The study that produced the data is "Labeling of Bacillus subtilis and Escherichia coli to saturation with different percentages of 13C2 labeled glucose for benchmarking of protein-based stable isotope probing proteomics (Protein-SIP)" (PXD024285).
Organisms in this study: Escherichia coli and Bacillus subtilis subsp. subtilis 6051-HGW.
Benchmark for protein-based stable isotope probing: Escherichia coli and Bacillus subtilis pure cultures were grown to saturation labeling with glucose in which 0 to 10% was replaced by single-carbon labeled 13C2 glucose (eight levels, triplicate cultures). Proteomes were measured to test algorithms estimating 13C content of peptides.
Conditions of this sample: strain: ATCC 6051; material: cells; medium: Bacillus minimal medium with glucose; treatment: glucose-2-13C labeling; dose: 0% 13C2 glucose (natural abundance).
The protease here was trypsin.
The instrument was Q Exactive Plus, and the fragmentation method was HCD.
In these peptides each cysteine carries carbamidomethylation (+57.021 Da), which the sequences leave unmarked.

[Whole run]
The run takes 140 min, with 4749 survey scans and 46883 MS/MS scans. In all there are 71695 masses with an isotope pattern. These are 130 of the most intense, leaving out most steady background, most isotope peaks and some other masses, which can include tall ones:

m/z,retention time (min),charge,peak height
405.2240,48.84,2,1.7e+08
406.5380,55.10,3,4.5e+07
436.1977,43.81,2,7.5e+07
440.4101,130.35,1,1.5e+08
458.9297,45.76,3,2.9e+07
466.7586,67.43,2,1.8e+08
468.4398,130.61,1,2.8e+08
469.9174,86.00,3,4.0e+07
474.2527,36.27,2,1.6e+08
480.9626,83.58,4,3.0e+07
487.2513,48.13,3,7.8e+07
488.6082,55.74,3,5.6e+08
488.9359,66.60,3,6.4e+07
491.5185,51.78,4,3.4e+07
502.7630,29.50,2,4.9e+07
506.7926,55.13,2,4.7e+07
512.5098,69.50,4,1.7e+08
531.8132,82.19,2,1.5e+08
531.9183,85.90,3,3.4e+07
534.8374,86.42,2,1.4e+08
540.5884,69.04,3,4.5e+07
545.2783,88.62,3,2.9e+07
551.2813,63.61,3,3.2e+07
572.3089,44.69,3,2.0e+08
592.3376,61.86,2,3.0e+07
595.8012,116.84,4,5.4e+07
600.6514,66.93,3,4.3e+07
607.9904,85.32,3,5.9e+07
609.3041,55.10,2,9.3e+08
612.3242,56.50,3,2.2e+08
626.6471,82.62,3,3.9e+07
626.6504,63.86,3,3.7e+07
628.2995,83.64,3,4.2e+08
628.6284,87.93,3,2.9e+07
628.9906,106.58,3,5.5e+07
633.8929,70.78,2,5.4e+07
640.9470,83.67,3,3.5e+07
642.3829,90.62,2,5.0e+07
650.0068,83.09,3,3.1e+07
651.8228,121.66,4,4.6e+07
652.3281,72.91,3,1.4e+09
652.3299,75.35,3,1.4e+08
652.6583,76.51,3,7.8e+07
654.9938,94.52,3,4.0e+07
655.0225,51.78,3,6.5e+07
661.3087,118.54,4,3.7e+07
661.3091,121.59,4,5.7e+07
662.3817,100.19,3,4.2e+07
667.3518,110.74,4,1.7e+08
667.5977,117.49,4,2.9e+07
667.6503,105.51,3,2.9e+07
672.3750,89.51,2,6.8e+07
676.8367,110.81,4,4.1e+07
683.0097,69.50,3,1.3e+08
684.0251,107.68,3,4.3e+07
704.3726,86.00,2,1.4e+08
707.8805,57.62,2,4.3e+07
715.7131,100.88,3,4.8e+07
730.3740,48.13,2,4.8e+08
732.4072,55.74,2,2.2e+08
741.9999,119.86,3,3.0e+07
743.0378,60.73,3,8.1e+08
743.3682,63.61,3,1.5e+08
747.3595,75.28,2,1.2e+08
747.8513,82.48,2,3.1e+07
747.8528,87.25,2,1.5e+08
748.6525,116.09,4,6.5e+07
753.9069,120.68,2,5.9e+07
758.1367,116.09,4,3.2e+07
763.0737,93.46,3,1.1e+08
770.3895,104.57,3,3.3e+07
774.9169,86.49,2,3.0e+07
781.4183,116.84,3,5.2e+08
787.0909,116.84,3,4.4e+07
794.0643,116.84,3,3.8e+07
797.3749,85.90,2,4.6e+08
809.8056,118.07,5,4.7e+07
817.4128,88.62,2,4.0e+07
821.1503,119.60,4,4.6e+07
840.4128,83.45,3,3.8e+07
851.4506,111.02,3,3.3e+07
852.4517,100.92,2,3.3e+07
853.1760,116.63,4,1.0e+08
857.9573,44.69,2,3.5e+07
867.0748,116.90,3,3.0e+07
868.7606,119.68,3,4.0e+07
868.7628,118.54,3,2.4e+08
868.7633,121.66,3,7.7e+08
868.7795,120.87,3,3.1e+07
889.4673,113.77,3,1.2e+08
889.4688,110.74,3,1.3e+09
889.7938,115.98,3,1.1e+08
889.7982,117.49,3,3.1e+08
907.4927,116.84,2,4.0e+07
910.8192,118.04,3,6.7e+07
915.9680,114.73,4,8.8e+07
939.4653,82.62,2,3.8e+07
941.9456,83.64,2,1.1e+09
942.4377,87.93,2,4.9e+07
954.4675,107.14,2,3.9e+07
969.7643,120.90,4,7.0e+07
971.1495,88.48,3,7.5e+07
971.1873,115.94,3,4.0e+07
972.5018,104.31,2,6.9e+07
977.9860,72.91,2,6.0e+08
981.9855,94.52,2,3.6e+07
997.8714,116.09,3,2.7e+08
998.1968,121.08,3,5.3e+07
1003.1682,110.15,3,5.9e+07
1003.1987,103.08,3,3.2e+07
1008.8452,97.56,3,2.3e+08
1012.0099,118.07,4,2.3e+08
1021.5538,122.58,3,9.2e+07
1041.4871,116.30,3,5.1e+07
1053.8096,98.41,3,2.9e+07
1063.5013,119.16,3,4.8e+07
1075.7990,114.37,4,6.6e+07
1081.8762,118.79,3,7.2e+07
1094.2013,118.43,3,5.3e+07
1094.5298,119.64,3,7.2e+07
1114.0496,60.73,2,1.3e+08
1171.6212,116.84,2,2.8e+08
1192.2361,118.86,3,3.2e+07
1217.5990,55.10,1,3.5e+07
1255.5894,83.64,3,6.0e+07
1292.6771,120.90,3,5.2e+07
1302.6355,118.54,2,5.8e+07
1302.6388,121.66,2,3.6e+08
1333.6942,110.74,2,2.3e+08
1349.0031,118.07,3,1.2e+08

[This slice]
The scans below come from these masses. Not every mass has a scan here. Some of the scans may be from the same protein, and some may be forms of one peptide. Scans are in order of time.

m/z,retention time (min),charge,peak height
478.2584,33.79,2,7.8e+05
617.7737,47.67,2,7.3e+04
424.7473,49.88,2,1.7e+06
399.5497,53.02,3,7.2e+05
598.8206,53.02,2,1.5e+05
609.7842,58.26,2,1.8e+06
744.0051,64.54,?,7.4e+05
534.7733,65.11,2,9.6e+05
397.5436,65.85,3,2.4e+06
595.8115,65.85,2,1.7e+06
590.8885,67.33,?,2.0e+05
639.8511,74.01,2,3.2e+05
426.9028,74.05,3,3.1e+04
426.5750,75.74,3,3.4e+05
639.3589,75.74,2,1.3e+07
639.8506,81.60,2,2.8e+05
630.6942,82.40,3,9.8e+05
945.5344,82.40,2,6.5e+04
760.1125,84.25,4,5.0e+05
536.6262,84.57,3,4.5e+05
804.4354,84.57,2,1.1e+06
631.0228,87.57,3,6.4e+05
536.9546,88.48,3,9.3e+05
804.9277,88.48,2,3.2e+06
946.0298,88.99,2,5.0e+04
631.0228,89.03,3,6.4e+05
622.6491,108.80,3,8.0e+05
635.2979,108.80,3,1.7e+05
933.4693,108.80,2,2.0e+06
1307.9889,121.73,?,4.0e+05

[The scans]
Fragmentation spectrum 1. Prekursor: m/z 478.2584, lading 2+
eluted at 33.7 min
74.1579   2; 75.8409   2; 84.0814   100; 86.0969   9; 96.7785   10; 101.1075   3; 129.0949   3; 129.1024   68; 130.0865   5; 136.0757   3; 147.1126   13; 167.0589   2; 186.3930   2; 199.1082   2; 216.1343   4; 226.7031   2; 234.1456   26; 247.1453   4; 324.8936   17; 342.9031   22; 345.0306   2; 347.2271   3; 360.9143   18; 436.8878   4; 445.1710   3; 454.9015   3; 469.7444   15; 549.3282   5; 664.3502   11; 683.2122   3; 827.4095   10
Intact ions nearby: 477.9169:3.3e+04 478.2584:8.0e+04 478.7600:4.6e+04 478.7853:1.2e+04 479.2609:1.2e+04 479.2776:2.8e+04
Peptide: KYDTTISK (99%)
Source protein: Probable peptidoglycan endopeptidase LytE (lytE, P54421)
Assigned peaks: 84.0814 -> Imm-K-17; 86.0969 -> Imm-L/I; 101.1075 -> a1; 129.1024 -> y1-18; 130.0865 -> y1-17; 136.0757 -> Imm-Y; 147.1126 -> y1; 216.1343 -> y2-18; 234.1456 -> y2; 347.2271 -> y3; 469.7444 -> p-17(2+); 549.3282 -> y5; 664.3502 -> y6; 827.4095 -> y7

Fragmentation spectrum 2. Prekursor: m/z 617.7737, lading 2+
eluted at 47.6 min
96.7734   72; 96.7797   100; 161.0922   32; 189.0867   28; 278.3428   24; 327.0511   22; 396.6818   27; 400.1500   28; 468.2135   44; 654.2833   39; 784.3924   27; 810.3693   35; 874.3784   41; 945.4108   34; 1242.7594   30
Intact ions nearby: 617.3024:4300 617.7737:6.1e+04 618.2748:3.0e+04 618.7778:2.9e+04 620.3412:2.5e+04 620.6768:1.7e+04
Peptide: TSTAGYWSSM[Oxidation]K (99%)
Source protein: Probable peptidoglycan endopeptidase LytE (lytE, P54421)
Assigned peaks: 161.0922 -> a2; 189.0867 -> b2; 468.2135 -> y4; 654.2833 -> y5; 874.3784 -> y7; 945.4108 -> y8

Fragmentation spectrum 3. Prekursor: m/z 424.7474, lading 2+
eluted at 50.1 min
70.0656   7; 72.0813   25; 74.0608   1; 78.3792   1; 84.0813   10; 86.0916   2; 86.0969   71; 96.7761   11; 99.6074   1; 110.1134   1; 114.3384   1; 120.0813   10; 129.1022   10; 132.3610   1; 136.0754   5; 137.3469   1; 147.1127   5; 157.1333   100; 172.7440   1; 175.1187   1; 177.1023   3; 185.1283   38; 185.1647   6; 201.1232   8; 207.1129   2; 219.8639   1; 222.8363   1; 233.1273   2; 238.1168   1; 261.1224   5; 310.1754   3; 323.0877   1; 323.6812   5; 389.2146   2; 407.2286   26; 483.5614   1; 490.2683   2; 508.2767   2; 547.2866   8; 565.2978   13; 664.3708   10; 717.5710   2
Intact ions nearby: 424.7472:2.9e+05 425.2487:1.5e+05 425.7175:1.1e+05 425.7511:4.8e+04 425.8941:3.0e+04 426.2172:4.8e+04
Peptide: ALVGTPYK (99%)
Source protein: Probable peptidoglycan endopeptidase LytE (lytE, P54421)
Assigned peaks: 70.0656 -> Imm-P; 72.0813 -> Imm-V; 74.0608 -> Imm-T; 84.0813 -> Imm-K-17; 86.0969 -> Imm-L/I; 129.1022 -> y1-18; 136.0754 -> Imm-Y; 147.1127 -> y1; 157.1333 -> a2; 185.1283 -> b2; 233.1273 -> internal PY-28; 261.1224 -> internal PY; 310.1754 -> y2; 323.6812 -> y6-18(2+); 407.2286 -> y3; 490.2683 -> y4-18; 508.2767 -> y4; 547.2866 -> y5-18; 565.2978 -> y5; 664.3708 -> y6

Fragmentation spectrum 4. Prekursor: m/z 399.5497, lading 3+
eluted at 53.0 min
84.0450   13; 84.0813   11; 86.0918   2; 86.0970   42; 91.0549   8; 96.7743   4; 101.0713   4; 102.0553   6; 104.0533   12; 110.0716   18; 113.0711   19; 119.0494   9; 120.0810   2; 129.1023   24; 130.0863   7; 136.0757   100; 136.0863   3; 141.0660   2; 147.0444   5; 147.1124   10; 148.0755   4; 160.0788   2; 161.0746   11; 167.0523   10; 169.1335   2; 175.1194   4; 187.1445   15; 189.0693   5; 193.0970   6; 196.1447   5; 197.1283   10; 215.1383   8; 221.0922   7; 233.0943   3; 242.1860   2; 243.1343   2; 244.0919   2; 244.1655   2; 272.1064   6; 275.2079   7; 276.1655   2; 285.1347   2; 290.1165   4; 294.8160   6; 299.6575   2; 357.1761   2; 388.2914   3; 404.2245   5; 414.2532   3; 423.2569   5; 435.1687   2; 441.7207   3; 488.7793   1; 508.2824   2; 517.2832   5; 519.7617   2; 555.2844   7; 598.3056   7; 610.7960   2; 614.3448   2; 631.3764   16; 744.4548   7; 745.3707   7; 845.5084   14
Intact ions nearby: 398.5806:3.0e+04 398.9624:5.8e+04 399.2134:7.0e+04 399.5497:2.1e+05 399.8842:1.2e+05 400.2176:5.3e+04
Peptide: YGMTINELKK (99%)
Source protein: Probable peptidoglycan endopeptidase LytE (lytE, P54421)
Assigned peaks: 84.0450 -> Imm-E-18; 84.0813 -> Imm-K-17; 86.0970 -> Imm-L/I; 102.0553 -> Imm-E; 104.0533 -> Imm-M; 129.1023 -> y1-18; 130.0863 -> y1-17; 136.0757 -> Imm-Y; 147.1124 -> y1; 161.0746 -> internal GM-28; 187.1445 -> internal TI-28; 189.0693 -> internal GM; 193.0970 -> a2; 197.1283 -> internal TI-18; 215.1383 -> internal TI; 221.0922 -> b2; 233.0943 -> internal MT; 242.1860 -> internal LK; 243.1343 -> internal EL; 244.0919 -> internal NE; 272.1064 -> internal GMT-18; 275.2079 -> y2; 290.1165 -> internal GMT; 357.1761 -> internal INE; 388.2914 -> y3; 414.2532 -> y7-18(2+); 423.2569 -> y7(2+); 435.1687 -> b4-18; 488.7793 -> y8(2+); 508.2824 -> y9-18(2+); 517.2832 -> y9(2+); 614.3448 -> y5-17; 631.3764 -> y5; 744.4548 -> y6; 845.5084 -> y7

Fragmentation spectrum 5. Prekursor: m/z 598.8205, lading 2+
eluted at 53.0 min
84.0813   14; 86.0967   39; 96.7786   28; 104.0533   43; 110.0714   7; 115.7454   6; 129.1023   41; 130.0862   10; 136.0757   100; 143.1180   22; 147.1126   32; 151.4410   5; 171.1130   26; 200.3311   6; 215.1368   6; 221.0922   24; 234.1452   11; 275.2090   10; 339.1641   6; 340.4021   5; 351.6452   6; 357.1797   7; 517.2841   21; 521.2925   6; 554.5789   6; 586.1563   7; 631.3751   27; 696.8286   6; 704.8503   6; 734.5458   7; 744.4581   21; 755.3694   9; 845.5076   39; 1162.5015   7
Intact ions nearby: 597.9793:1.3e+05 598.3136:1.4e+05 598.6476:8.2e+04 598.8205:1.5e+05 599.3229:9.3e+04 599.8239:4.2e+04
The same neutral mass as scan 4, in a different charge state and at about the same time. Shared peaks include that scan's b2, y1, y2, y5, y6, y7 and y9(2+).
Peptide: YGMTINELKK (99%)
Source protein: Probable peptidoglycan endopeptidase LytE (lytE, P54421)
Assigned peaks: 84.0813 -> Imm-K-17; 86.0967 -> Imm-L/I; 104.0533 -> Imm-M; 129.1023 -> y1-18; 130.0862 -> y1-17; 136.0757 -> Imm-Y; 147.1126 -> y1; 215.1368 -> internal TI; 221.0922 -> b2; 275.2090 -> y2; 517.2841 -> y9(2+); 631.3751 -> y5; 744.4581 -> y6; 845.5076 -> y7

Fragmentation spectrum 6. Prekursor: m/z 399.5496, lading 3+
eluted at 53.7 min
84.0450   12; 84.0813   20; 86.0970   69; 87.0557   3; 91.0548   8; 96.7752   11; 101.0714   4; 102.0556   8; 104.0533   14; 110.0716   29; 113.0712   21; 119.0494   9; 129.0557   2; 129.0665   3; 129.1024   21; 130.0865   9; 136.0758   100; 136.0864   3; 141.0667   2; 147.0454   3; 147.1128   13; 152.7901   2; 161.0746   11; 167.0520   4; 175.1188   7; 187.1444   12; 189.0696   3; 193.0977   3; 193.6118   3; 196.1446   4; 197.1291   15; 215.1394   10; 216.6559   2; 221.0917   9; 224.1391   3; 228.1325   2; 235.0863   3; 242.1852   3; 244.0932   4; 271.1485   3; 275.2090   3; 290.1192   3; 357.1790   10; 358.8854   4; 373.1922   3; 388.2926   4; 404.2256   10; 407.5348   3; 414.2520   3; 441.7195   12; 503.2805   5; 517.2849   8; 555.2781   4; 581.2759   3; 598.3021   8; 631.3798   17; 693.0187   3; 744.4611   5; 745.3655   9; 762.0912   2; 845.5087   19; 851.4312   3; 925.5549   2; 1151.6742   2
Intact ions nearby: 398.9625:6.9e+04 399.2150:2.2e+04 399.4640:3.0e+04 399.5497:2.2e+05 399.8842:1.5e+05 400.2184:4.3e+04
The same precursor as scan 4. Recurring here: that scan's b2, y1, y2, y3, y5, y6, y7 and y9(2+).
Peptide: YGMTINELKK (99%)
Source protein: Probable peptidoglycan endopeptidase LytE (lytE, P54421)
Assigned peaks: 84.0450 -> Imm-E-18; 84.0813 -> Imm-K-17; 86.0970 -> Imm-L/I; 87.0557 -> Imm-N; 102.0556 -> Imm-E; 104.0533 -> Imm-M; 129.1024 -> y1-18; 130.0865 -> y1-17; 136.0758 -> Imm-Y; 147.1128 -> y1; 161.0746 -> internal GM-28; 187.1444 -> internal TI-28; 189.0696 -> internal GM; 193.0977 -> a2; 197.1291 -> internal TI-18; 215.1394 -> internal TI; 221.0917 -> b2; 228.1325 -> internal IN; 242.1852 -> internal LK; 244.0932 -> internal NE; 275.2090 -> y2; 290.1192 -> internal GMT; 357.1790 -> internal INE; 388.2926 -> y3; 414.2520 -> y7-18(2+); 517.2849 -> y9(2+); 631.3798 -> y5; 744.4611 -> y6; 845.5087 -> y7

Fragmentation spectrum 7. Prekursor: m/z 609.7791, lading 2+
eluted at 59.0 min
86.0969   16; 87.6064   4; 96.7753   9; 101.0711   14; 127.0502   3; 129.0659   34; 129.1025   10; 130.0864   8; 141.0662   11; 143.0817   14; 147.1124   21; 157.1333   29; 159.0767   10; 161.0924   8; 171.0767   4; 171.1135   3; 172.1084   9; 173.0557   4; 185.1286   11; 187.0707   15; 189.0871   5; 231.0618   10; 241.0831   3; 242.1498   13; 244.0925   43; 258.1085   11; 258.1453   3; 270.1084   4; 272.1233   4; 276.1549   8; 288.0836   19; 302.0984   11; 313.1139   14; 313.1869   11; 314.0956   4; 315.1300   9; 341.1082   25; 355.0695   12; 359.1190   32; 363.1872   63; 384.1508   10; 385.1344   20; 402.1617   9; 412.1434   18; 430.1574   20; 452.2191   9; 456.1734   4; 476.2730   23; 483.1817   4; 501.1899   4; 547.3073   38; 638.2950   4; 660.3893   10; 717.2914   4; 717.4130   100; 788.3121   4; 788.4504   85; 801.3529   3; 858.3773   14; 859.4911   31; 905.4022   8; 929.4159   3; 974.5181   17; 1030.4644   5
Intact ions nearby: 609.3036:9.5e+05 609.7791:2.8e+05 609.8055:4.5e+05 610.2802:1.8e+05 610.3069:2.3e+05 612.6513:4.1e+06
Against scan 2, this peptide measures about 15.99 Da lighter. The peaks in common include that scan's b2. Shifted by that mass: that scan's y4 to 452.2191, y5 to 638.2950, y7 to 858.3773, y8 to 929.4159.
Peptide: TSTAGYWSSMK (90%)
Source protein: Probable peptidoglycan endopeptidase LytE (lytE, P54421)
Assigned peaks: 129.1025 -> y1-18; 130.0864 -> y1-17; 147.1124 -> y1; 161.0924 -> a2; 171.0767 -> b2-18; 189.0871 -> b2; 272.1233 -> b3-18; 452.2191 -> y4; 638.2950 -> y5; 801.3529 -> y6; 858.3773 -> y7; 929.4159 -> y8; 1030.4644 -> y9
Probable co-eluting peptide: AGDDAAGLAISEK/2 at m/z 609.30, with 129.0659 -> b2; 244.0925 -> b3; 276.1549 -> y2; 359.1190 -> b4; 363.1872 -> y3; 430.1574 -> b5; 476.2730 -> y4; 501.1899 -> b6; 547.3073 -> y5; 660.3893 -> y6; 717.4130 -> y7; 788.4504 -> y8; 859.4911 -> y9; 974.5181 -> y10

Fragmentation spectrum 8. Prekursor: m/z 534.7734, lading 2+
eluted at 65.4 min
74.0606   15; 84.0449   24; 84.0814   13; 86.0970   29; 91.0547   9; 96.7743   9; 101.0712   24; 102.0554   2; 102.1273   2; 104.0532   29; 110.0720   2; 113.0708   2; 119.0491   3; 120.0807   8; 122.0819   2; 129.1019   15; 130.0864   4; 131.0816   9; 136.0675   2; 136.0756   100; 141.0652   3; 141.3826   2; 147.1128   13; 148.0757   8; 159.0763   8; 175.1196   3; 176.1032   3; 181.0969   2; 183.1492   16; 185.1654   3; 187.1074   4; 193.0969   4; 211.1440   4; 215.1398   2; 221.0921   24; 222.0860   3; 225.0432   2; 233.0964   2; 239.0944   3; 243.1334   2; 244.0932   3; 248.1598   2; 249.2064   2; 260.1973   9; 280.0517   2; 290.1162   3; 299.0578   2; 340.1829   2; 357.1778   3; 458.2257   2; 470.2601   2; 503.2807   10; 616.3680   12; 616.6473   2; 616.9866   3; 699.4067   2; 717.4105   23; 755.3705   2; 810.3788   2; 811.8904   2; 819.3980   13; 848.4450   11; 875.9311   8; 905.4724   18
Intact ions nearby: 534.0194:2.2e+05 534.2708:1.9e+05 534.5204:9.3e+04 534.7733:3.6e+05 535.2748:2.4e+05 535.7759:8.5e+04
Compared with scan 5, the neutral mass is about 128.09 Da lighter. The peaks in common include scan 5's b2 and y1. Moved by the same mass: that scan's y5 to 503.2807 (y4 here), y6 to 616.3680 (y5 here), y7 to 717.4105 (y6 here).
Peptide: YGMTINELK (99%)
Source protein: Probable peptidoglycan endopeptidase LytE (lytE, P54421)
Assigned peaks: 74.0606 -> Imm-T; 84.0449 -> Imm-E-18; 84.0814 -> Imm-K-17; 86.0970 -> Imm-L/I; 102.0554 -> Imm-E; 104.0532 -> Imm-M; 129.1019 -> y1-18; 130.0864 -> y1-17; 136.0756 -> Imm-Y; 147.1128 -> y1; 193.0969 -> a2; 215.1398 -> internal TI; 221.0921 -> b2; 233.0964 -> internal MT; 243.1334 -> internal EL; 244.0932 -> internal NE; 260.1973 -> y2; 290.1162 -> internal GMT; 357.1778 -> internal INE; 458.2257 -> internal TINE; 470.2601 -> internal INEL; 503.2807 -> y4; 616.3680 -> y5; 699.4067 -> y6-18; 717.4105 -> y6; 848.4450 -> y7; 905.4724 -> y8

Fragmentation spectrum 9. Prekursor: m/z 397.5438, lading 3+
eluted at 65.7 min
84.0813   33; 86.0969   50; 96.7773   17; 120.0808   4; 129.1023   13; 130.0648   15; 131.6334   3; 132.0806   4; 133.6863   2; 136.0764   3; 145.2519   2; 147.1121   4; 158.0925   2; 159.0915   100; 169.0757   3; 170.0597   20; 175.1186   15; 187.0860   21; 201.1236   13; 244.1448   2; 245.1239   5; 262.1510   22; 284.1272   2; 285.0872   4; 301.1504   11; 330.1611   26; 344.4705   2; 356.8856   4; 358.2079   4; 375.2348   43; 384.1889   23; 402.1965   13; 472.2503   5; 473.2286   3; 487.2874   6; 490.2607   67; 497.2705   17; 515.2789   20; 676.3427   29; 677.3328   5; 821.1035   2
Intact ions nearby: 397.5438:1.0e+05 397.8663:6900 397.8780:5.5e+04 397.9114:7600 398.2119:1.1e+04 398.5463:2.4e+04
Peptide: KGDTLWDLSR (99%)
Source protein: Probable peptidoglycan endopeptidase LytE (lytE, P54421)
Assigned peaks: 84.0813 -> Imm-K-17; 86.0969 -> Imm-L/I; 158.0925 -> y1-17; 159.0915 -> Imm-W; 175.1186 -> y1; 201.1236 -> internal LS; 245.1239 -> y2-17; 262.1510 -> y2; 284.1272 -> b3-17; 301.1504 -> b3; 330.1611 -> y5-17(2+); 358.2079 -> y3-17; 375.2348 -> y3; 384.1889 -> b4-18; 402.1965 -> b4; 472.2503 -> y4-18; 487.2874 -> a5; 490.2607 -> y4; 497.2705 -> b5-18; 515.2789 -> b5; 676.3427 -> y5

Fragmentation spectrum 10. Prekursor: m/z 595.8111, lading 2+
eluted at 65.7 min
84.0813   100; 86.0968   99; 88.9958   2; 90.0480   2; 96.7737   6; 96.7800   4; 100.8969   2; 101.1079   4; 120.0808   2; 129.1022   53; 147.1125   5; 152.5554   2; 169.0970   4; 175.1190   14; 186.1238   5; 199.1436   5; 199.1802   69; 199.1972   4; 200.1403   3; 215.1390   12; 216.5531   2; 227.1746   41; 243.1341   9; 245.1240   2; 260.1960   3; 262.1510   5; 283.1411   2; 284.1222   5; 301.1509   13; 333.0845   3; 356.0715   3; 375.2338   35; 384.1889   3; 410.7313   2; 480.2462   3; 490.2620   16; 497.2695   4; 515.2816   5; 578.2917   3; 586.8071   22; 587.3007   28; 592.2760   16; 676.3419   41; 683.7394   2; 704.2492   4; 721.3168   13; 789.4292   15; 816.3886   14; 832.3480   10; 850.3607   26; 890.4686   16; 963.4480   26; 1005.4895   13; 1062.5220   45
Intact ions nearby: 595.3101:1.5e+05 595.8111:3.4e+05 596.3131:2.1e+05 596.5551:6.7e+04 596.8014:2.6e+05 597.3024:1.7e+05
Same neutral mass as scan 9, in a different charge state and at about the same time. Recurring here: that scan's b3, b5, y1, y2, y3, y4 and y5.
Peptide: KGDTLWDLSR (99%)
Source protein: Probable peptidoglycan endopeptidase LytE (lytE, P54421)
Assigned peaks: 84.0813 -> Imm-K-17; 86.0968 -> Imm-L/I; 101.1079 -> a1; 169.0970 -> b2-17; 175.1190 -> y1; 186.1238 -> b2; 215.1390 -> internal TL; 245.1240 -> y2-17; 262.1510 -> y2; 283.1411 -> b3-18; 284.1222 -> b3-17; 301.1509 -> b3; 375.2338 -> y3; 384.1889 -> b4-18; 490.2620 -> y4; 497.2695 -> b5-18; 515.2816 -> b5; 586.8071 -> p-18(2+); 587.3007 -> p-17(2+); 676.3419 -> y5; 789.4292 -> y6; 816.3886 -> b7; 890.4686 -> y7; 1062.5220 -> y9

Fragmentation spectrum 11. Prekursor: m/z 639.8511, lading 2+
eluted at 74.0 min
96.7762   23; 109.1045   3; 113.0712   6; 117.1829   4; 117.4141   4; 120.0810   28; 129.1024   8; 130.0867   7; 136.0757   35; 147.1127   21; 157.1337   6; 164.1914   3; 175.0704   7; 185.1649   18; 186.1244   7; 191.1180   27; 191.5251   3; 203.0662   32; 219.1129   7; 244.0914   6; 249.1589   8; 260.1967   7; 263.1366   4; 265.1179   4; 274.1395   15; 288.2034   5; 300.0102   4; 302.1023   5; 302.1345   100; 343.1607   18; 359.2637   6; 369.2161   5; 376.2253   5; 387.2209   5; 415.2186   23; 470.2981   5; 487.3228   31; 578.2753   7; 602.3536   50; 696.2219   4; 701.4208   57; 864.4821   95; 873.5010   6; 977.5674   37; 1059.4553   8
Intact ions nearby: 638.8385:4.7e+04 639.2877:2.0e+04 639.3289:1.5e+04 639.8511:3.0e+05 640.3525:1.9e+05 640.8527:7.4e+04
Peptide: SDVIYVN[Deamidated]QVLK (99%)
Source protein: Probable peptidoglycan endopeptidase LytE (lytE, P54421)
Assigned peaks: 129.1024 -> y1-18; 130.0867 -> y1-17; 136.0757 -> Imm-Y; 147.1127 -> y1; 175.0704 -> a2; 203.0662 -> b2; 244.0914 -> internal N[Deamidated]Q; 260.1967 -> y2; 263.1366 -> internal YV; 274.1395 -> a3; 302.1345 -> b3; 343.1607 -> internal VN[Deamidated]Q; 359.2637 -> y3; 376.2253 -> internal VIY; 387.2209 -> a4; 415.2186 -> b4; 470.2981 -> y4-17; 487.3228 -> y4; 602.3536 -> y5; 701.4208 -> y6; 864.4821 -> y7; 977.5674 -> y8

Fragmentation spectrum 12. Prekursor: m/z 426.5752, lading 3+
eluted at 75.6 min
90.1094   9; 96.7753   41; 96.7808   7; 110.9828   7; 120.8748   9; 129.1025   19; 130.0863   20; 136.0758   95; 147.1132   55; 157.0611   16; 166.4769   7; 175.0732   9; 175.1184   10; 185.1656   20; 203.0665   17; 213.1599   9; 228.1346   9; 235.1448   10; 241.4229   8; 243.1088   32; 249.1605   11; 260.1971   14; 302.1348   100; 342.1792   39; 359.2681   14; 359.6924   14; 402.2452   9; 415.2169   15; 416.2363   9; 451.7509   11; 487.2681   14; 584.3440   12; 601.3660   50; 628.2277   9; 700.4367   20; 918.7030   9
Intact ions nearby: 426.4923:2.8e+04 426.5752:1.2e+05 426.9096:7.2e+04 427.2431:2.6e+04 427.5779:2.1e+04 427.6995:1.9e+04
Against scan 11, this peptide measures about 0.98 Da lighter. The peaks in common include that scan's b2, b3, b4, y1, y2 and y3. Moved by the same mass: that scan's y5 to 601.3660, y6 to 700.4367.
Peptide: SDVIYVNQVLK (99%)
Source protein: Probable peptidoglycan endopeptidase LytE (lytE, P54421)
Assigned peaks: 129.1025 -> y1-18; 130.0863 -> y1-17; 136.0758 -> Imm-Y; 147.1132 -> y1; 175.0732 -> a2; 185.1656 -> internal VI-28; 203.0665 -> b2; 213.1599 -> internal VI; 228.1346 -> internal QV; 243.1088 -> internal NQ; 260.1971 -> y2; 302.1348 -> b3; 342.1792 -> internal VNQ; 359.2681 -> y3; 415.2169 -> b4; 584.3440 -> y5-17; 601.3660 -> y5; 700.4367 -> y6

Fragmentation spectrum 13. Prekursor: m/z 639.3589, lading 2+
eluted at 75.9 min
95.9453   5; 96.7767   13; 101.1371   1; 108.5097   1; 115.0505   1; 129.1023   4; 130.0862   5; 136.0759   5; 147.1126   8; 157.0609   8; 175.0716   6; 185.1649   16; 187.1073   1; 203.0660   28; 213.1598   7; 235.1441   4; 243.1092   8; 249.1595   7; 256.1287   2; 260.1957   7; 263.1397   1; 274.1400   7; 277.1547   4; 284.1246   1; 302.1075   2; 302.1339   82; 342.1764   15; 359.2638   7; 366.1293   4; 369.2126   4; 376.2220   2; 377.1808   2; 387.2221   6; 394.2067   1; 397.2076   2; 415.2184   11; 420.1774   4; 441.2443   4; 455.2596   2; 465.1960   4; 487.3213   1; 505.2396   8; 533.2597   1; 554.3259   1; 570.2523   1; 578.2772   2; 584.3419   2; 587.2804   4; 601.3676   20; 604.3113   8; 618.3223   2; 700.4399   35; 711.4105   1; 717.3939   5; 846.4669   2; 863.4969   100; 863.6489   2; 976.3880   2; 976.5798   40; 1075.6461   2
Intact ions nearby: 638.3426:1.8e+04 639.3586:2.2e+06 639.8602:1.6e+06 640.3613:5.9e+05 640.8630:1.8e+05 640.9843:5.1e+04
The same neutral mass as scan 12, at another charge and at about the same time. Recurring here: scan 12's b2, b3, b4, y1, y2, y3, y5 and y6.
Peptide: SDVIYVNQVLK (99%)
Source protein: Probable peptidoglycan endopeptidase LytE (lytE, P54421)
Assigned peaks: 129.1023 -> y1-18; 130.0862 -> y1-17; 136.0759 -> Imm-Y; 147.1126 -> y1; 175.0716 -> a2; 185.1649 -> internal VI-28; 203.0660 -> b2; 213.1598 -> internal VI; 235.1441 -> internal YV-28; 243.1092 -> internal NQ; 249.1595 -> internal IY-28; 260.1957 -> y2; 263.1397 -> internal YV; 274.1400 -> a3; 277.1547 -> internal IY; 284.1246 -> b3-18; 302.1339 -> b3; 342.1764 -> internal VNQ; 359.2638 -> y3; 376.2220 -> internal VIY; 377.1808 -> internal YVN; 387.2221 -> a4; 397.2076 -> b4-18; 415.2184 -> b4; 441.2443 -> internal VNQV; 455.2596 -> internal NQVL; 487.3213 -> y4; 505.2396 -> internal YVNQ; 578.2772 -> b5; 584.3419 -> y5-17; 601.3676 -> y5; 700.4399 -> y6; 846.4669 -> y7-17; 863.4969 -> y7; 976.5798 -> y8; 1075.6461 -> y9

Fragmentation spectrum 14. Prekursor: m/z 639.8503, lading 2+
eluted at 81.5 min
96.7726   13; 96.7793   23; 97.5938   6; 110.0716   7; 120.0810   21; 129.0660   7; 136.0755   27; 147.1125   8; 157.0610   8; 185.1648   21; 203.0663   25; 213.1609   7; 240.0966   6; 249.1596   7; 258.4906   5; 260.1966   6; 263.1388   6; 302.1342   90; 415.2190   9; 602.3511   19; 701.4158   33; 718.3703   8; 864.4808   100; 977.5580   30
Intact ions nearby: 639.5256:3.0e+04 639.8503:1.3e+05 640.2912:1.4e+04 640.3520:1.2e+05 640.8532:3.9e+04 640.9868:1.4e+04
Same precursor as scan 11, but 8 min later. Recurring here: scan 11's b3, b4, y1, y2, y5, y6, y7 and y8.
Peptide: SDVIYVN[Deamidated]QVLK (90%); or SDVIYVNQ[Deamidated]VLK (5%)
Too few site-determining ions to place the modification firmly.
Source protein: Probable peptidoglycan endopeptidase LytE (lytE, P54421)
Assigned peaks for the leading candidate: 136.0755 -> Imm-Y; 147.1125 -> y1; 185.1648 -> internal VI-28; 203.0663 -> b2; 213.1609 -> internal VI; 260.1966 -> y2; 263.1388 -> internal YV; 302.1342 -> b3; 415.2190 -> b4; 602.3511 -> y5; 701.4158 -> y6; 864.4808 -> y7; 977.5580 -> y8

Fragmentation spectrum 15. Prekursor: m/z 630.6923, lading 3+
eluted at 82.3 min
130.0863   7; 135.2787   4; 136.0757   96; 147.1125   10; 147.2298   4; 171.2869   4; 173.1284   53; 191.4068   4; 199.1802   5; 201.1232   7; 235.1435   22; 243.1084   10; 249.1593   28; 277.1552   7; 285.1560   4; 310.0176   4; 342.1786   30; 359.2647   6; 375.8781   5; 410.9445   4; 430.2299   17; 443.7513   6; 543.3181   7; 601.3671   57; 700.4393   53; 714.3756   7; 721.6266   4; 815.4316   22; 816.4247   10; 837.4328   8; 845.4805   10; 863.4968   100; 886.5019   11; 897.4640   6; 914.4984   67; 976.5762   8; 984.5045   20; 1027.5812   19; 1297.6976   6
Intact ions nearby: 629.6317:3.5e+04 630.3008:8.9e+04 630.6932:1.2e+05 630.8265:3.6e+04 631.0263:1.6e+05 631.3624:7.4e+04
Against scan 12, this peptide measures about 612.35 Da heavier. Shared peaks include that scan's y1, y3, y5 and y6. Shifted by that mass: scan 12's b2 to 815.4316 (b8 here), b3 to 914.4984 (b9 here), b4 to 1027.5812 (b10 here).
Peptide: SLNGLKSDVIYVNQVLK (99%)
Source protein: Probable peptidoglycan endopeptidase LytE (lytE, P54421)
Assigned peaks: 130.0863 -> y1-17; 136.0757 -> Imm-Y; 147.1125 -> y1; 173.1284 -> a2; 201.1232 -> b2; 243.1084 -> internal NQ; 249.1593 -> internal IY-28; 277.1552 -> internal IY; 285.1560 -> internal LNG; 342.1786 -> internal VNQ; 359.2647 -> y3; 430.2299 -> internal KSDV; 601.3671 -> y5; 700.4393 -> y6; 815.4316 -> b8; 845.4805 -> y15(2+); 863.4968 -> y7; 886.5019 -> a9; 897.4640 -> b9-17; 914.4984 -> b9; 976.5762 -> y8; 1027.5812 -> b10

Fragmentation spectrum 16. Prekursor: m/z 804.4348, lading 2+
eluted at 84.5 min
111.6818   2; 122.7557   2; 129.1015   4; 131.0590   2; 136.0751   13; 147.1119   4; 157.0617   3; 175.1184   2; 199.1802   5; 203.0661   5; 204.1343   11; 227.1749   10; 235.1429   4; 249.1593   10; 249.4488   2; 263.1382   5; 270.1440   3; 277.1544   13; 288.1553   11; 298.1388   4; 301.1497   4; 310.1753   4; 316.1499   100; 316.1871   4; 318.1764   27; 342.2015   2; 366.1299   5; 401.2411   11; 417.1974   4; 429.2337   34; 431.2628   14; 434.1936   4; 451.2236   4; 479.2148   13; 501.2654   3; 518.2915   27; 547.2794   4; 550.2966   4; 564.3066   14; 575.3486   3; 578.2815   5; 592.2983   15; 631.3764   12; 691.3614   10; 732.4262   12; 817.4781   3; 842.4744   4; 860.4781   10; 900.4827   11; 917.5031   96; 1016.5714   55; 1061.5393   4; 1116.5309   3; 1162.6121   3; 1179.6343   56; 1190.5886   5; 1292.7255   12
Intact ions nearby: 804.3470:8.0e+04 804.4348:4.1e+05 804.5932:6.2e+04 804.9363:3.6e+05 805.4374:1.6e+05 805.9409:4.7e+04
Peptide: SDIIYVGQTLSINGK (99%)
Source protein: Probable peptidoglycan endopeptidase LytE (lytE, P54421)
Assigned peaks: 129.1015 -> y1-18; 136.0751 -> Imm-Y; 147.1119 -> y1; 199.1802 -> internal II-28; 203.0661 -> b2; 204.1343 -> y2; 227.1749 -> internal II; 235.1429 -> internal YV-28; 249.1593 -> internal IY-28; 263.1382 -> internal YV; 277.1544 -> internal IY; 288.1553 -> a3; 298.1388 -> b3-18; 301.1497 -> y3-17; 316.1499 -> b3; 318.1764 -> y3; 342.2015 -> internal DII; 401.2411 -> a4; 429.2337 -> b4; 431.2628 -> y4; 501.2654 -> y5-17; 518.2915 -> y5; 592.2983 -> b5; 631.3764 -> y6; 691.3614 -> b6; 732.4262 -> y7; 842.4744 -> y8-18; 860.4781 -> y8; 900.4827 -> y9-17; 917.5031 -> y9; 1016.5714 -> y10; 1162.6121 -> y11-17; 1179.6343 -> y11; 1292.7255 -> y12

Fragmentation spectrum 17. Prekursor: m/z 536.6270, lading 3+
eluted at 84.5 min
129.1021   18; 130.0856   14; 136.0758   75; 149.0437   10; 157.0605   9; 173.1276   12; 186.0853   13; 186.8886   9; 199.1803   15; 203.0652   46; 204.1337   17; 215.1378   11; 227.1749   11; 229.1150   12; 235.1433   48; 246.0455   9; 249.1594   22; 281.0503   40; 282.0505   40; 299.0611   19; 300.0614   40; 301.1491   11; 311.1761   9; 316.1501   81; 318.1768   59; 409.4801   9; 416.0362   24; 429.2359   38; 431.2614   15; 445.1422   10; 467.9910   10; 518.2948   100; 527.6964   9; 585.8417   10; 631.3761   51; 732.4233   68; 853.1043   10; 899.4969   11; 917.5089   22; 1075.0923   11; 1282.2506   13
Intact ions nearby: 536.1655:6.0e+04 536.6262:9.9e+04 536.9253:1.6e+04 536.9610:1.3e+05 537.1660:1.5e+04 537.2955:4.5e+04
Same neutral mass as scan 16, in a different charge state and at about the same time. The peaks in common include that scan's b4, y2, y3, y4, y5, y6, y7 and y9.
Peptide: SDIIYVGQTLSINGK (99%)
Source protein: Probable peptidoglycan endopeptidase LytE (lytE, P54421)
Assigned peaks: 129.1021 -> y1-18; 130.0856 -> y1-17; 136.0758 -> Imm-Y; 186.0853 -> internal GQ; 199.1803 -> internal II-28; 203.0652 -> b2; 204.1337 -> y2; 215.1378 -> internal TL; 227.1749 -> internal II; 301.1491 -> y3-17; 316.1501 -> b3; 318.1768 -> y3; 429.2359 -> b4; 431.2614 -> y4; 518.2948 -> y5; 631.3761 -> y6; 732.4233 -> y7; 899.4969 -> y9-18; 917.5089 -> y9

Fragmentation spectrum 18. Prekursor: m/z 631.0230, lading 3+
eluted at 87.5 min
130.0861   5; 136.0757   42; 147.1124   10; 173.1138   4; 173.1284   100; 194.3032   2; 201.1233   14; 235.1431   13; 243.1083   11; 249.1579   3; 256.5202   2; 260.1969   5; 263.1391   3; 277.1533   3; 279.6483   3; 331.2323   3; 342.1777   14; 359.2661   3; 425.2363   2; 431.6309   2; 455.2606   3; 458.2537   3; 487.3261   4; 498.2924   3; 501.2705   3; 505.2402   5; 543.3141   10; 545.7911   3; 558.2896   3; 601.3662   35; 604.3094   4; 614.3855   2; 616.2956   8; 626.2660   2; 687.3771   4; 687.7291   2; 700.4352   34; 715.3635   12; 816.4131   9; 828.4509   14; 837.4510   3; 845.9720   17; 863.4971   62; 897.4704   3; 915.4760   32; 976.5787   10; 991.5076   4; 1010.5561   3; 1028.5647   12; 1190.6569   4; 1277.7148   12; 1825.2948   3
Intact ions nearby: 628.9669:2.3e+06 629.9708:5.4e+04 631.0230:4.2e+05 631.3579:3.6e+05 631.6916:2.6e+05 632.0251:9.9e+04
Compared with scan 15, the neutral mass is about 0.99 Da heavier. Recurring here: that scan's b2, y1, y3, y5, y6, y7 and y8. Moved by the same mass, divided by the ion's charge: that scan's b8 to 816.4131, b9 to 915.4760, b10 to 1028.5647, y15(2+) to 845.9720.
Peptide: SLN[Deamidated]GLKSDVIYVNQVLK (95%)
Source protein: Probable peptidoglycan endopeptidase LytE (lytE, P54421)
Assigned peaks: 130.0861 -> y1-17; 136.0757 -> Imm-Y; 147.1124 -> y1; 173.1284 -> a2; 201.1233 -> b2; 235.1431 -> internal YV-28; 243.1083 -> internal NQ; 249.1579 -> internal IY-28; 260.1969 -> y2; 263.1391 -> internal YV; 277.1533 -> internal IY; 342.1777 -> internal VNQ; 359.2661 -> y3; 455.2606 -> internal NQVL; 487.3261 -> y4; 505.2402 -> internal YVNQ; 601.3662 -> y5; 700.4352 -> y6; 816.4131 -> b8; 837.4510 -> y15-17(2+); 845.9720 -> y15(2+); 863.4971 -> y7; 897.4704 -> b9-18; 915.4760 -> b9; 976.5787 -> y8; 1010.5561 -> b10-18; 1028.5647 -> b10; 1277.7148 -> y11

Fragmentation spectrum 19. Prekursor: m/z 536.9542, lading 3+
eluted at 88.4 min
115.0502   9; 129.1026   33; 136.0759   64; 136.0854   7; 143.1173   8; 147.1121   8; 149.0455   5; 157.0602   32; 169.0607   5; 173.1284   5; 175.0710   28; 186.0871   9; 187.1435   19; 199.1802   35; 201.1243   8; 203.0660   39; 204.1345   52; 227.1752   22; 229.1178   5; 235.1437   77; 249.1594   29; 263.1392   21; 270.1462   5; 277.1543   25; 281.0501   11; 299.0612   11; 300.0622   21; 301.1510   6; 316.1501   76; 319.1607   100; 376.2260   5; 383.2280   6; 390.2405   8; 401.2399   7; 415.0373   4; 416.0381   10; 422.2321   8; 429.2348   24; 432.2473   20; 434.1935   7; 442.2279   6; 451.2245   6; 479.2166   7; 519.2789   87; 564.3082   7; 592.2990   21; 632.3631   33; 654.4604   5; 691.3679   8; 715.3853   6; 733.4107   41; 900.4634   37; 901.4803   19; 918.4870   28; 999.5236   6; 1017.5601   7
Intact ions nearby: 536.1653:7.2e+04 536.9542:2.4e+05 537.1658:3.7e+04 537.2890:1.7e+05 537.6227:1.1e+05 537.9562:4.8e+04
Compared with scan 17, this peptide measures about 0.98 Da heavier. Recurring here: scan 17's b2, b3, b4 and y2. Moved by the same mass: scan 17's y3 to 319.1607, y4 to 432.2473, y5 to 519.2789, y6 to 632.3631, y7 to 733.4107.
Peptide: SDIIYVGQTLSIN[Deamidated]GK (99%)
Source protein: Probable peptidoglycan endopeptidase LytE (lytE, P54421)
Assigned peaks: 129.1026 -> y1-18; 136.0759 -> Imm-Y; 147.1121 -> y1; 173.1284 -> internal LS-28; 175.0710 -> a2; 186.0871 -> internal GQ; 199.1802 -> internal II-28; 201.1243 -> internal LS; 203.0660 -> b2; 204.1345 -> y2; 227.1752 -> internal II; 229.1178 -> internal DI; 235.1437 -> internal YV-28; 249.1594 -> internal IY-28; 263.1392 -> internal YV; 277.1543 -> internal IY; 301.1510 -> y3-18; 316.1501 -> b3; 319.1607 -> y3; 376.2260 -> internal IYV; 390.2405 -> internal IIY; 401.2399 -> a4; 422.2321 -> y8-18(2+); 429.2348 -> b4; 432.2473 -> y4; 519.2789 -> y5; 592.2990 -> b5; 632.3631 -> y6; 691.3679 -> b6; 733.4107 -> y7; 918.4870 -> y9; 1017.5601 -> y10

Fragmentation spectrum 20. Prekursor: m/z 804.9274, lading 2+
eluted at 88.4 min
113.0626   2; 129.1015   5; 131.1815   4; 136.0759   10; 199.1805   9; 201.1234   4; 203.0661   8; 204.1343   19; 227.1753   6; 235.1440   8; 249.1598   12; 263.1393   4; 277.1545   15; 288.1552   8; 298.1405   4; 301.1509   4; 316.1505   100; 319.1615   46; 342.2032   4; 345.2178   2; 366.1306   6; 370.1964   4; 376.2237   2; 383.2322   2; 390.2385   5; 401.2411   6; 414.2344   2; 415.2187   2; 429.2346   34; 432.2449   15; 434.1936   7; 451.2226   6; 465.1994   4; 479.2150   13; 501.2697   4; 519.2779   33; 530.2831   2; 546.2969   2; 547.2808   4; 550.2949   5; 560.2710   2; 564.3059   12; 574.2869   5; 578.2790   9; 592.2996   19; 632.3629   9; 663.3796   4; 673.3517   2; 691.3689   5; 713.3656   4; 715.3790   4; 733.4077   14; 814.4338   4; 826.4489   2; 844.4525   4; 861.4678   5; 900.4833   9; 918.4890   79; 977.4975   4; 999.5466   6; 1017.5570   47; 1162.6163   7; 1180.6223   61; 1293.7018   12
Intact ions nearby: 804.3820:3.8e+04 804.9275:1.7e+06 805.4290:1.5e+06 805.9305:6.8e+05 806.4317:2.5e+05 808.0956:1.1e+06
Same neutral mass as scan 19, in a different charge state and at about the same time. Recurring here: that scan's y2, y3, y4, y5, y6, y7, y9 and y10.
Peptide: SDIIYVGQTLSIN[Deamidated]GK (99%)
Source protein: Probable peptidoglycan endopeptidase LytE (lytE, P54421)
Assigned peaks: 129.1015 -> y1-18; 136.0759 -> Imm-Y; 199.1805 -> internal II-28; 201.1234 -> internal LS; 203.0661 -> b2; 204.1343 -> y2; 227.1753 -> internal II; 235.1440 -> internal YV-28; 249.1598 -> internal IY-28; 263.1393 -> internal YV; 277.1545 -> internal IY; 288.1552 -> a3; 298.1405 -> b3-18; 301.1509 -> y3-18; 316.1505 -> b3; 319.1615 -> y3; 342.2032 -> internal DII; 376.2237 -> internal IYV; 390.2385 -> internal IIY; 401.2411 -> a4; 414.2344 -> y4-18; 415.2187 -> y4-17; 429.2346 -> b4; 432.2449 -> y4; 501.2697 -> y5-18; 519.2779 -> y5; 564.3059 -> a5; 574.2869 -> b5-18; 592.2996 -> b5; 632.3629 -> y6; 673.3517 -> b6-18; 691.3689 -> b6; 733.4077 -> y7; 861.4678 -> y8; 900.4833 -> y9-18; 918.4890 -> y9; 977.4975 -> b9; 999.5466 -> y10-18; 1017.5570 -> y10; 1162.6163 -> y11-18; 1180.6223 -> y11; 1293.7018 -> y12

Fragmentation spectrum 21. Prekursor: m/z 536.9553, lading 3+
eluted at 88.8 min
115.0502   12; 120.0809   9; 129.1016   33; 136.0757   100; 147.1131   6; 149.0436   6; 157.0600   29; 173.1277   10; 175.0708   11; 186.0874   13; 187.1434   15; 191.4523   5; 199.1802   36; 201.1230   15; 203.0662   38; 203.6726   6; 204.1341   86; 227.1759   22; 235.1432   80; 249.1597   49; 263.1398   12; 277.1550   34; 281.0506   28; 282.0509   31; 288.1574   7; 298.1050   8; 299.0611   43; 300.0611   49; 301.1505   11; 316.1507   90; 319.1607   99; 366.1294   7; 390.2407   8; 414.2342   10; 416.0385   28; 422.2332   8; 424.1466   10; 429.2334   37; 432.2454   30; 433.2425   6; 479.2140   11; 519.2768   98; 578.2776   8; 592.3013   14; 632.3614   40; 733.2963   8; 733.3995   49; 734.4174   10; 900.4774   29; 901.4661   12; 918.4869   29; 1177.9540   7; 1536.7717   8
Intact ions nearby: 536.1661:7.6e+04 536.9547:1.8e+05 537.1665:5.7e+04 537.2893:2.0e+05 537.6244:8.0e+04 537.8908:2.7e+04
The same precursor as scan 19 and at about the same time. Recurring here: scan 19's b5, y1, y2, y3, y4, y5, y6 and y9.
Peptide: SDIIYVGQTLSIN[Deamidated]GK (99%)
Source protein: Probable peptidoglycan endopeptidase LytE (lytE, P54421)
Assigned peaks: 129.1016 -> y1-18; 136.0757 -> Imm-Y; 147.1131 -> y1; 173.1277 -> internal LS-28; 175.0708 -> a2; 186.0874 -> internal GQ; 199.1802 -> internal II-28; 201.1230 -> internal LS; 203.0662 -> b2; 204.1341 -> y2; 227.1759 -> internal II; 235.1432 -> internal YV-28; 249.1597 -> internal IY-28; 263.1398 -> internal YV; 277.1550 -> internal IY; 288.1574 -> a3; 301.1505 -> y3-18; 316.1507 -> b3; 319.1607 -> y3; 390.2407 -> internal IIY; 414.2342 -> y4-18; 422.2332 -> y8-18(2+); 429.2334 -> b4; 432.2454 -> y4; 433.2425 -> internal IYVG; 519.2768 -> y5; 592.3013 -> b5; 632.3614 -> y6; 900.4774 -> y9-18; 901.4661 -> y9-17; 918.4869 -> y9

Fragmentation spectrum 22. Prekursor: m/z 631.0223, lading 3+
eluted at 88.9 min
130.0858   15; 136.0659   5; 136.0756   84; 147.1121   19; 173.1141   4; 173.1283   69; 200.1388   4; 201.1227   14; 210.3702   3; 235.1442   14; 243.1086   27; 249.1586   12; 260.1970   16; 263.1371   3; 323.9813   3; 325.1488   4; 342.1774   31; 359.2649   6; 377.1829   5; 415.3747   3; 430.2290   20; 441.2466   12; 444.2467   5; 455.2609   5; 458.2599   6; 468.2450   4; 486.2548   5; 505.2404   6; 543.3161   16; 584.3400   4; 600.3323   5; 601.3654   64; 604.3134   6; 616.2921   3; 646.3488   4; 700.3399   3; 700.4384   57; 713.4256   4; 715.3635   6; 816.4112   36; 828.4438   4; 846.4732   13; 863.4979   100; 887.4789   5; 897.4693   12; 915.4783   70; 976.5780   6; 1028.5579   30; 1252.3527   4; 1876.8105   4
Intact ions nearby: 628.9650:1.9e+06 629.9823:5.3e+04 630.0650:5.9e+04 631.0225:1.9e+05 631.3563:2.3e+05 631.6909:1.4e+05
Same precursor as scan 18. Shared peaks include that scan's b10, y1, y2, y3, y5, y6, y7 and y8.
Peptide: SLN[Deamidated]GLKSDVIYVNQVLK (95%)
Source protein: Probable peptidoglycan endopeptidase LytE (lytE, P54421)
Assigned peaks: 130.0858 -> y1-17; 136.0756 -> Imm-Y; 147.1121 -> y1; 173.1283 -> a2; 201.1227 -> b2; 235.1442 -> internal YV-28; 243.1086 -> internal NQ; 260.1970 -> y2; 263.1371 -> internal YV; 342.1774 -> internal VNQ; 359.2649 -> y3; 377.1829 -> internal YVN; 430.2290 -> internal KSDV; 441.2466 -> internal VNQV; 444.2467 -> internal LKSD; 455.2609 -> internal NQVL; 458.2599 -> a5; 468.2450 -> b5-18; 486.2548 -> b5; 505.2404 -> internal YVNQ; 584.3400 -> y5-17; 601.3654 -> y5; 700.4384 -> y6; 816.4112 -> b8; 846.4732 -> y7-17; 863.4979 -> y7; 887.4789 -> a9; 897.4693 -> b9-18; 915.4783 -> b9; 976.5780 -> y8; 1028.5579 -> b10

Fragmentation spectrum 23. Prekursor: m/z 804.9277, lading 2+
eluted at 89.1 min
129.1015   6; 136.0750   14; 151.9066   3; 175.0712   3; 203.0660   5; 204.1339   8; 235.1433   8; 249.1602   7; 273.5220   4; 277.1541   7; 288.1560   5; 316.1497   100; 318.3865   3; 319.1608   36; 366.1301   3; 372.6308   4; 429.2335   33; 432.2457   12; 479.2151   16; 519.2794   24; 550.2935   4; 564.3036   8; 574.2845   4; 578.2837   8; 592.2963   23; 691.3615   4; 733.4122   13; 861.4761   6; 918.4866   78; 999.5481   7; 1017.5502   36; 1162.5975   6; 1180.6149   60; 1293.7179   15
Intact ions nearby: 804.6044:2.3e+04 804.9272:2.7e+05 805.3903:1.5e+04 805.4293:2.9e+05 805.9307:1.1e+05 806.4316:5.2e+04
Same neutral mass as scan 19, at another charge. Recurring here: scan 19's b6, y2, y3, y4, y5, y7, y9 and y10.
Peptide: SDIIYVGQTLSIN[Deamidated]GK (99%)
Source protein: Probable peptidoglycan endopeptidase LytE (lytE, P54421)
Assigned peaks: 129.1015 -> y1-18; 136.0750 -> Imm-Y; 175.0712 -> a2; 203.0660 -> b2; 204.1339 -> y2; 249.1602 -> internal IY-28; 277.1541 -> internal IY; 288.1560 -> a3; 316.1497 -> b3; 319.1608 -> y3; 429.2335 -> b4; 432.2457 -> y4; 519.2794 -> y5; 564.3036 -> a5; 574.2845 -> b5-18; 592.2963 -> b5; 691.3615 -> b6; 733.4122 -> y7; 861.4761 -> y8; 918.4866 -> y9; 999.5481 -> y10-18; 1017.5502 -> y10; 1162.5975 -> y11-18; 1180.6149 -> y11; 1293.7179 -> y12

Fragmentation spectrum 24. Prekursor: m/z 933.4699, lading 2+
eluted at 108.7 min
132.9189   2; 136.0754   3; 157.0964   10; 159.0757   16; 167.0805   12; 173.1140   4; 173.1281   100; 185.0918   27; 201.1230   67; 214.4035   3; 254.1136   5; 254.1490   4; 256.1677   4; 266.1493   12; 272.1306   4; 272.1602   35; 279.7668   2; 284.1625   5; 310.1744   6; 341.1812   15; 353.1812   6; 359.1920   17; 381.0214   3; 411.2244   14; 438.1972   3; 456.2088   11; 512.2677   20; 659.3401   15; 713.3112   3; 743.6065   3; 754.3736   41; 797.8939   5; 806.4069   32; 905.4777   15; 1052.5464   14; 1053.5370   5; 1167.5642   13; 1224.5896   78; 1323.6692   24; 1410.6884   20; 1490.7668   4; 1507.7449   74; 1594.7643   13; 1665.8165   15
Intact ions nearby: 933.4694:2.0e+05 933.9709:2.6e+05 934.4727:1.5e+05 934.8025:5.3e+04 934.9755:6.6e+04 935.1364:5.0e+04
Peptide: SIASPSVGDFVFFTTYK (99%)
Source protein: Probable peptidoglycan endopeptidase LytE (lytE, P54421)
Assigned peaks: 136.0754 -> Imm-Y; 157.0964 -> internal VG; 159.0757 -> internal AS; 167.0805 -> internal SP-18; 173.1281 -> a2; 185.0918 -> internal SP; 201.1230 -> b2; 254.1490 -> b3-18; 266.1493 -> internal PSV-18; 272.1602 -> b3; 284.1625 -> internal PSV; 310.1744 -> y2; 341.1812 -> b4-18; 359.1920 -> b4; 411.2244 -> y3; 456.2088 -> internal PSVGD; 512.2677 -> y4; 659.3401 -> y5; 754.3736 -> y13(2+); 797.8939 -> y14(2+); 806.4069 -> y6; 905.4777 -> y7; 1052.5464 -> y8; 1167.5642 -> y9; 1224.5896 -> y10; 1323.6692 -> y11; 1410.6884 -> y12; 1507.7449 -> y13; 1594.7643 -> y14; 1665.8165 -> y15

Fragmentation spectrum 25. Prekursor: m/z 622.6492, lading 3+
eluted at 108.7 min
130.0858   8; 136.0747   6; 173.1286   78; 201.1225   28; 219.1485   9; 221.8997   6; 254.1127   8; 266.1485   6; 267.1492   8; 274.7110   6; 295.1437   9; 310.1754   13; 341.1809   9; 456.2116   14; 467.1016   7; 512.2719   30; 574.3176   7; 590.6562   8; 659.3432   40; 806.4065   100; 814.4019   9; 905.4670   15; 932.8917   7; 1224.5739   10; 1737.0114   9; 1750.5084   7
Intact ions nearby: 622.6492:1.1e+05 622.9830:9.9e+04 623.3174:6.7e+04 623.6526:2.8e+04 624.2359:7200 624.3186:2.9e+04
Same neutral mass as scan 24, at another charge and at about the same time. The peaks in common include that scan's b2, y2, y4, y5, y6, y7 and y10.
Peptide: SIASPSVGDFVFFTTYK (99%)
Source protein: Probable peptidoglycan endopeptidase LytE (lytE, P54421)
Assigned peaks: 130.0858 -> y1-17; 136.0747 -> Imm-Y; 173.1286 -> a2; 201.1225 -> b2; 267.1492 -> internal FF-28; 295.1437 -> internal FF; 310.1754 -> y2; 341.1809 -> b4-18; 456.2116 -> internal PSVGD; 512.2719 -> y4; 659.3432 -> y5; 806.4065 -> y6; 814.4019 -> b9; 905.4670 -> y7; 1224.5739 -> y10

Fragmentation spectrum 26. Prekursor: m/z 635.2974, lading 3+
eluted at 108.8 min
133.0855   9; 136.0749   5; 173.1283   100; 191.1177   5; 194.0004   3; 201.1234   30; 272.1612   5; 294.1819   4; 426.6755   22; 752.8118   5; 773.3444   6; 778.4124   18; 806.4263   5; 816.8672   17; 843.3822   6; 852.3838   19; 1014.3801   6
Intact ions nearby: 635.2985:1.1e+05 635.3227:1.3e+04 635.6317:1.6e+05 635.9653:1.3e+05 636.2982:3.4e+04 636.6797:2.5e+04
Peptide: SIASPSVGDFVFFTTYK and a calcium ion in place of two protons (+37.947 Da), position not fixed by the fragments (40%)
Source protein: Probable peptidoglycan endopeptidase LytE (lytE, P54421), if the peptide is right
Assigned peaks: 136.0749 -> Imm-Y; 173.1283 -> a2; 201.1234 -> b2; 272.1612 -> b3; 773.3444 -> y13(2+); 816.8672 -> y14(2+); 843.3822 -> y15-18(2+); 852.3838 -> y15(2+)

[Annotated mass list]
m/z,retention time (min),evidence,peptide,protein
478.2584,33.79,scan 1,KYDTTISK,lytE
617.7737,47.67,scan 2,TSTAGYWSSM[Oxidation]K,lytE
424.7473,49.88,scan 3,ALVGTPYK,lytE
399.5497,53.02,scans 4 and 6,YGMTINELKK,lytE
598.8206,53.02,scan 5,YGMTINELKK,lytE
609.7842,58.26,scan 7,TSTAGYWSSMK,lytE
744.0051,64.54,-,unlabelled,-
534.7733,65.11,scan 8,YGMTINELK,lytE
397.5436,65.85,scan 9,KGDTLWDLSR,lytE
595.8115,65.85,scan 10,KGDTLWDLSR,lytE
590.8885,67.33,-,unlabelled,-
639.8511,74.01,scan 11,SDVIYVN[Deamidated]QVLK,lytE
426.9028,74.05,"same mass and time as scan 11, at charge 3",SDVIYVN[Deamidated]QVLK,lytE
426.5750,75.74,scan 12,SDVIYVNQVLK,lytE
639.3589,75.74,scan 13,SDVIYVNQVLK,lytE
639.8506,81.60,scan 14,SDVIYVN[Deamidated]QVLK (site uncertain),lytE
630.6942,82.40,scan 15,SLNGLKSDVIYVNQVLK,lytE
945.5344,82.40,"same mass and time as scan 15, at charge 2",SLNGLKSDVIYVNQVLK,lytE
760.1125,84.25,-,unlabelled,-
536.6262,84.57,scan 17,SDIIYVGQTLSINGK,lytE
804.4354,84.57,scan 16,SDIIYVGQTLSINGK,lytE
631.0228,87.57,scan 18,SLN[Deamidated]GLKSDVIYVNQVLK,lytE
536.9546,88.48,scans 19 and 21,SDIIYVGQTLSIN[Deamidated]GK,lytE
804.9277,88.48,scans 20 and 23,SDIIYVGQTLSIN[Deamidated]GK,lytE
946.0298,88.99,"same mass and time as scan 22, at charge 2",SLN[Deamidated]GLKSDVIYVNQVLK,lytE
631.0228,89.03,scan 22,SLN[Deamidated]GLKSDVIYVNQVLK,lytE
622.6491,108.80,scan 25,SIASPSVGDFVFFTTYK,lytE
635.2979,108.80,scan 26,SIASPSVGDFVFFTTYK + a calcium ion in place of two protons (+37.947 Da) (site open) (only a guess),"lytE, if the peptide is right"
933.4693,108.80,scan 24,SIASPSVGDFVFFTTYK,lytE
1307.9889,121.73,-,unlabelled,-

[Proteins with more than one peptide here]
- Scans 1, 2, 3, 4, 5, 6, 7, 8, 9, 10, 11, 12, 13, 14, 15, 16, 17, 18, 19, 20, 21, 22, 23, 24 and 25: 10 peptides of Probable peptidoglycan endopeptidase LytE (lytE, P54421). These scans cover residues 32-49, 58-72, 103-112, 175-191, 229-236 and 264-291 of its 334 residues. Scan 26 may belong here too.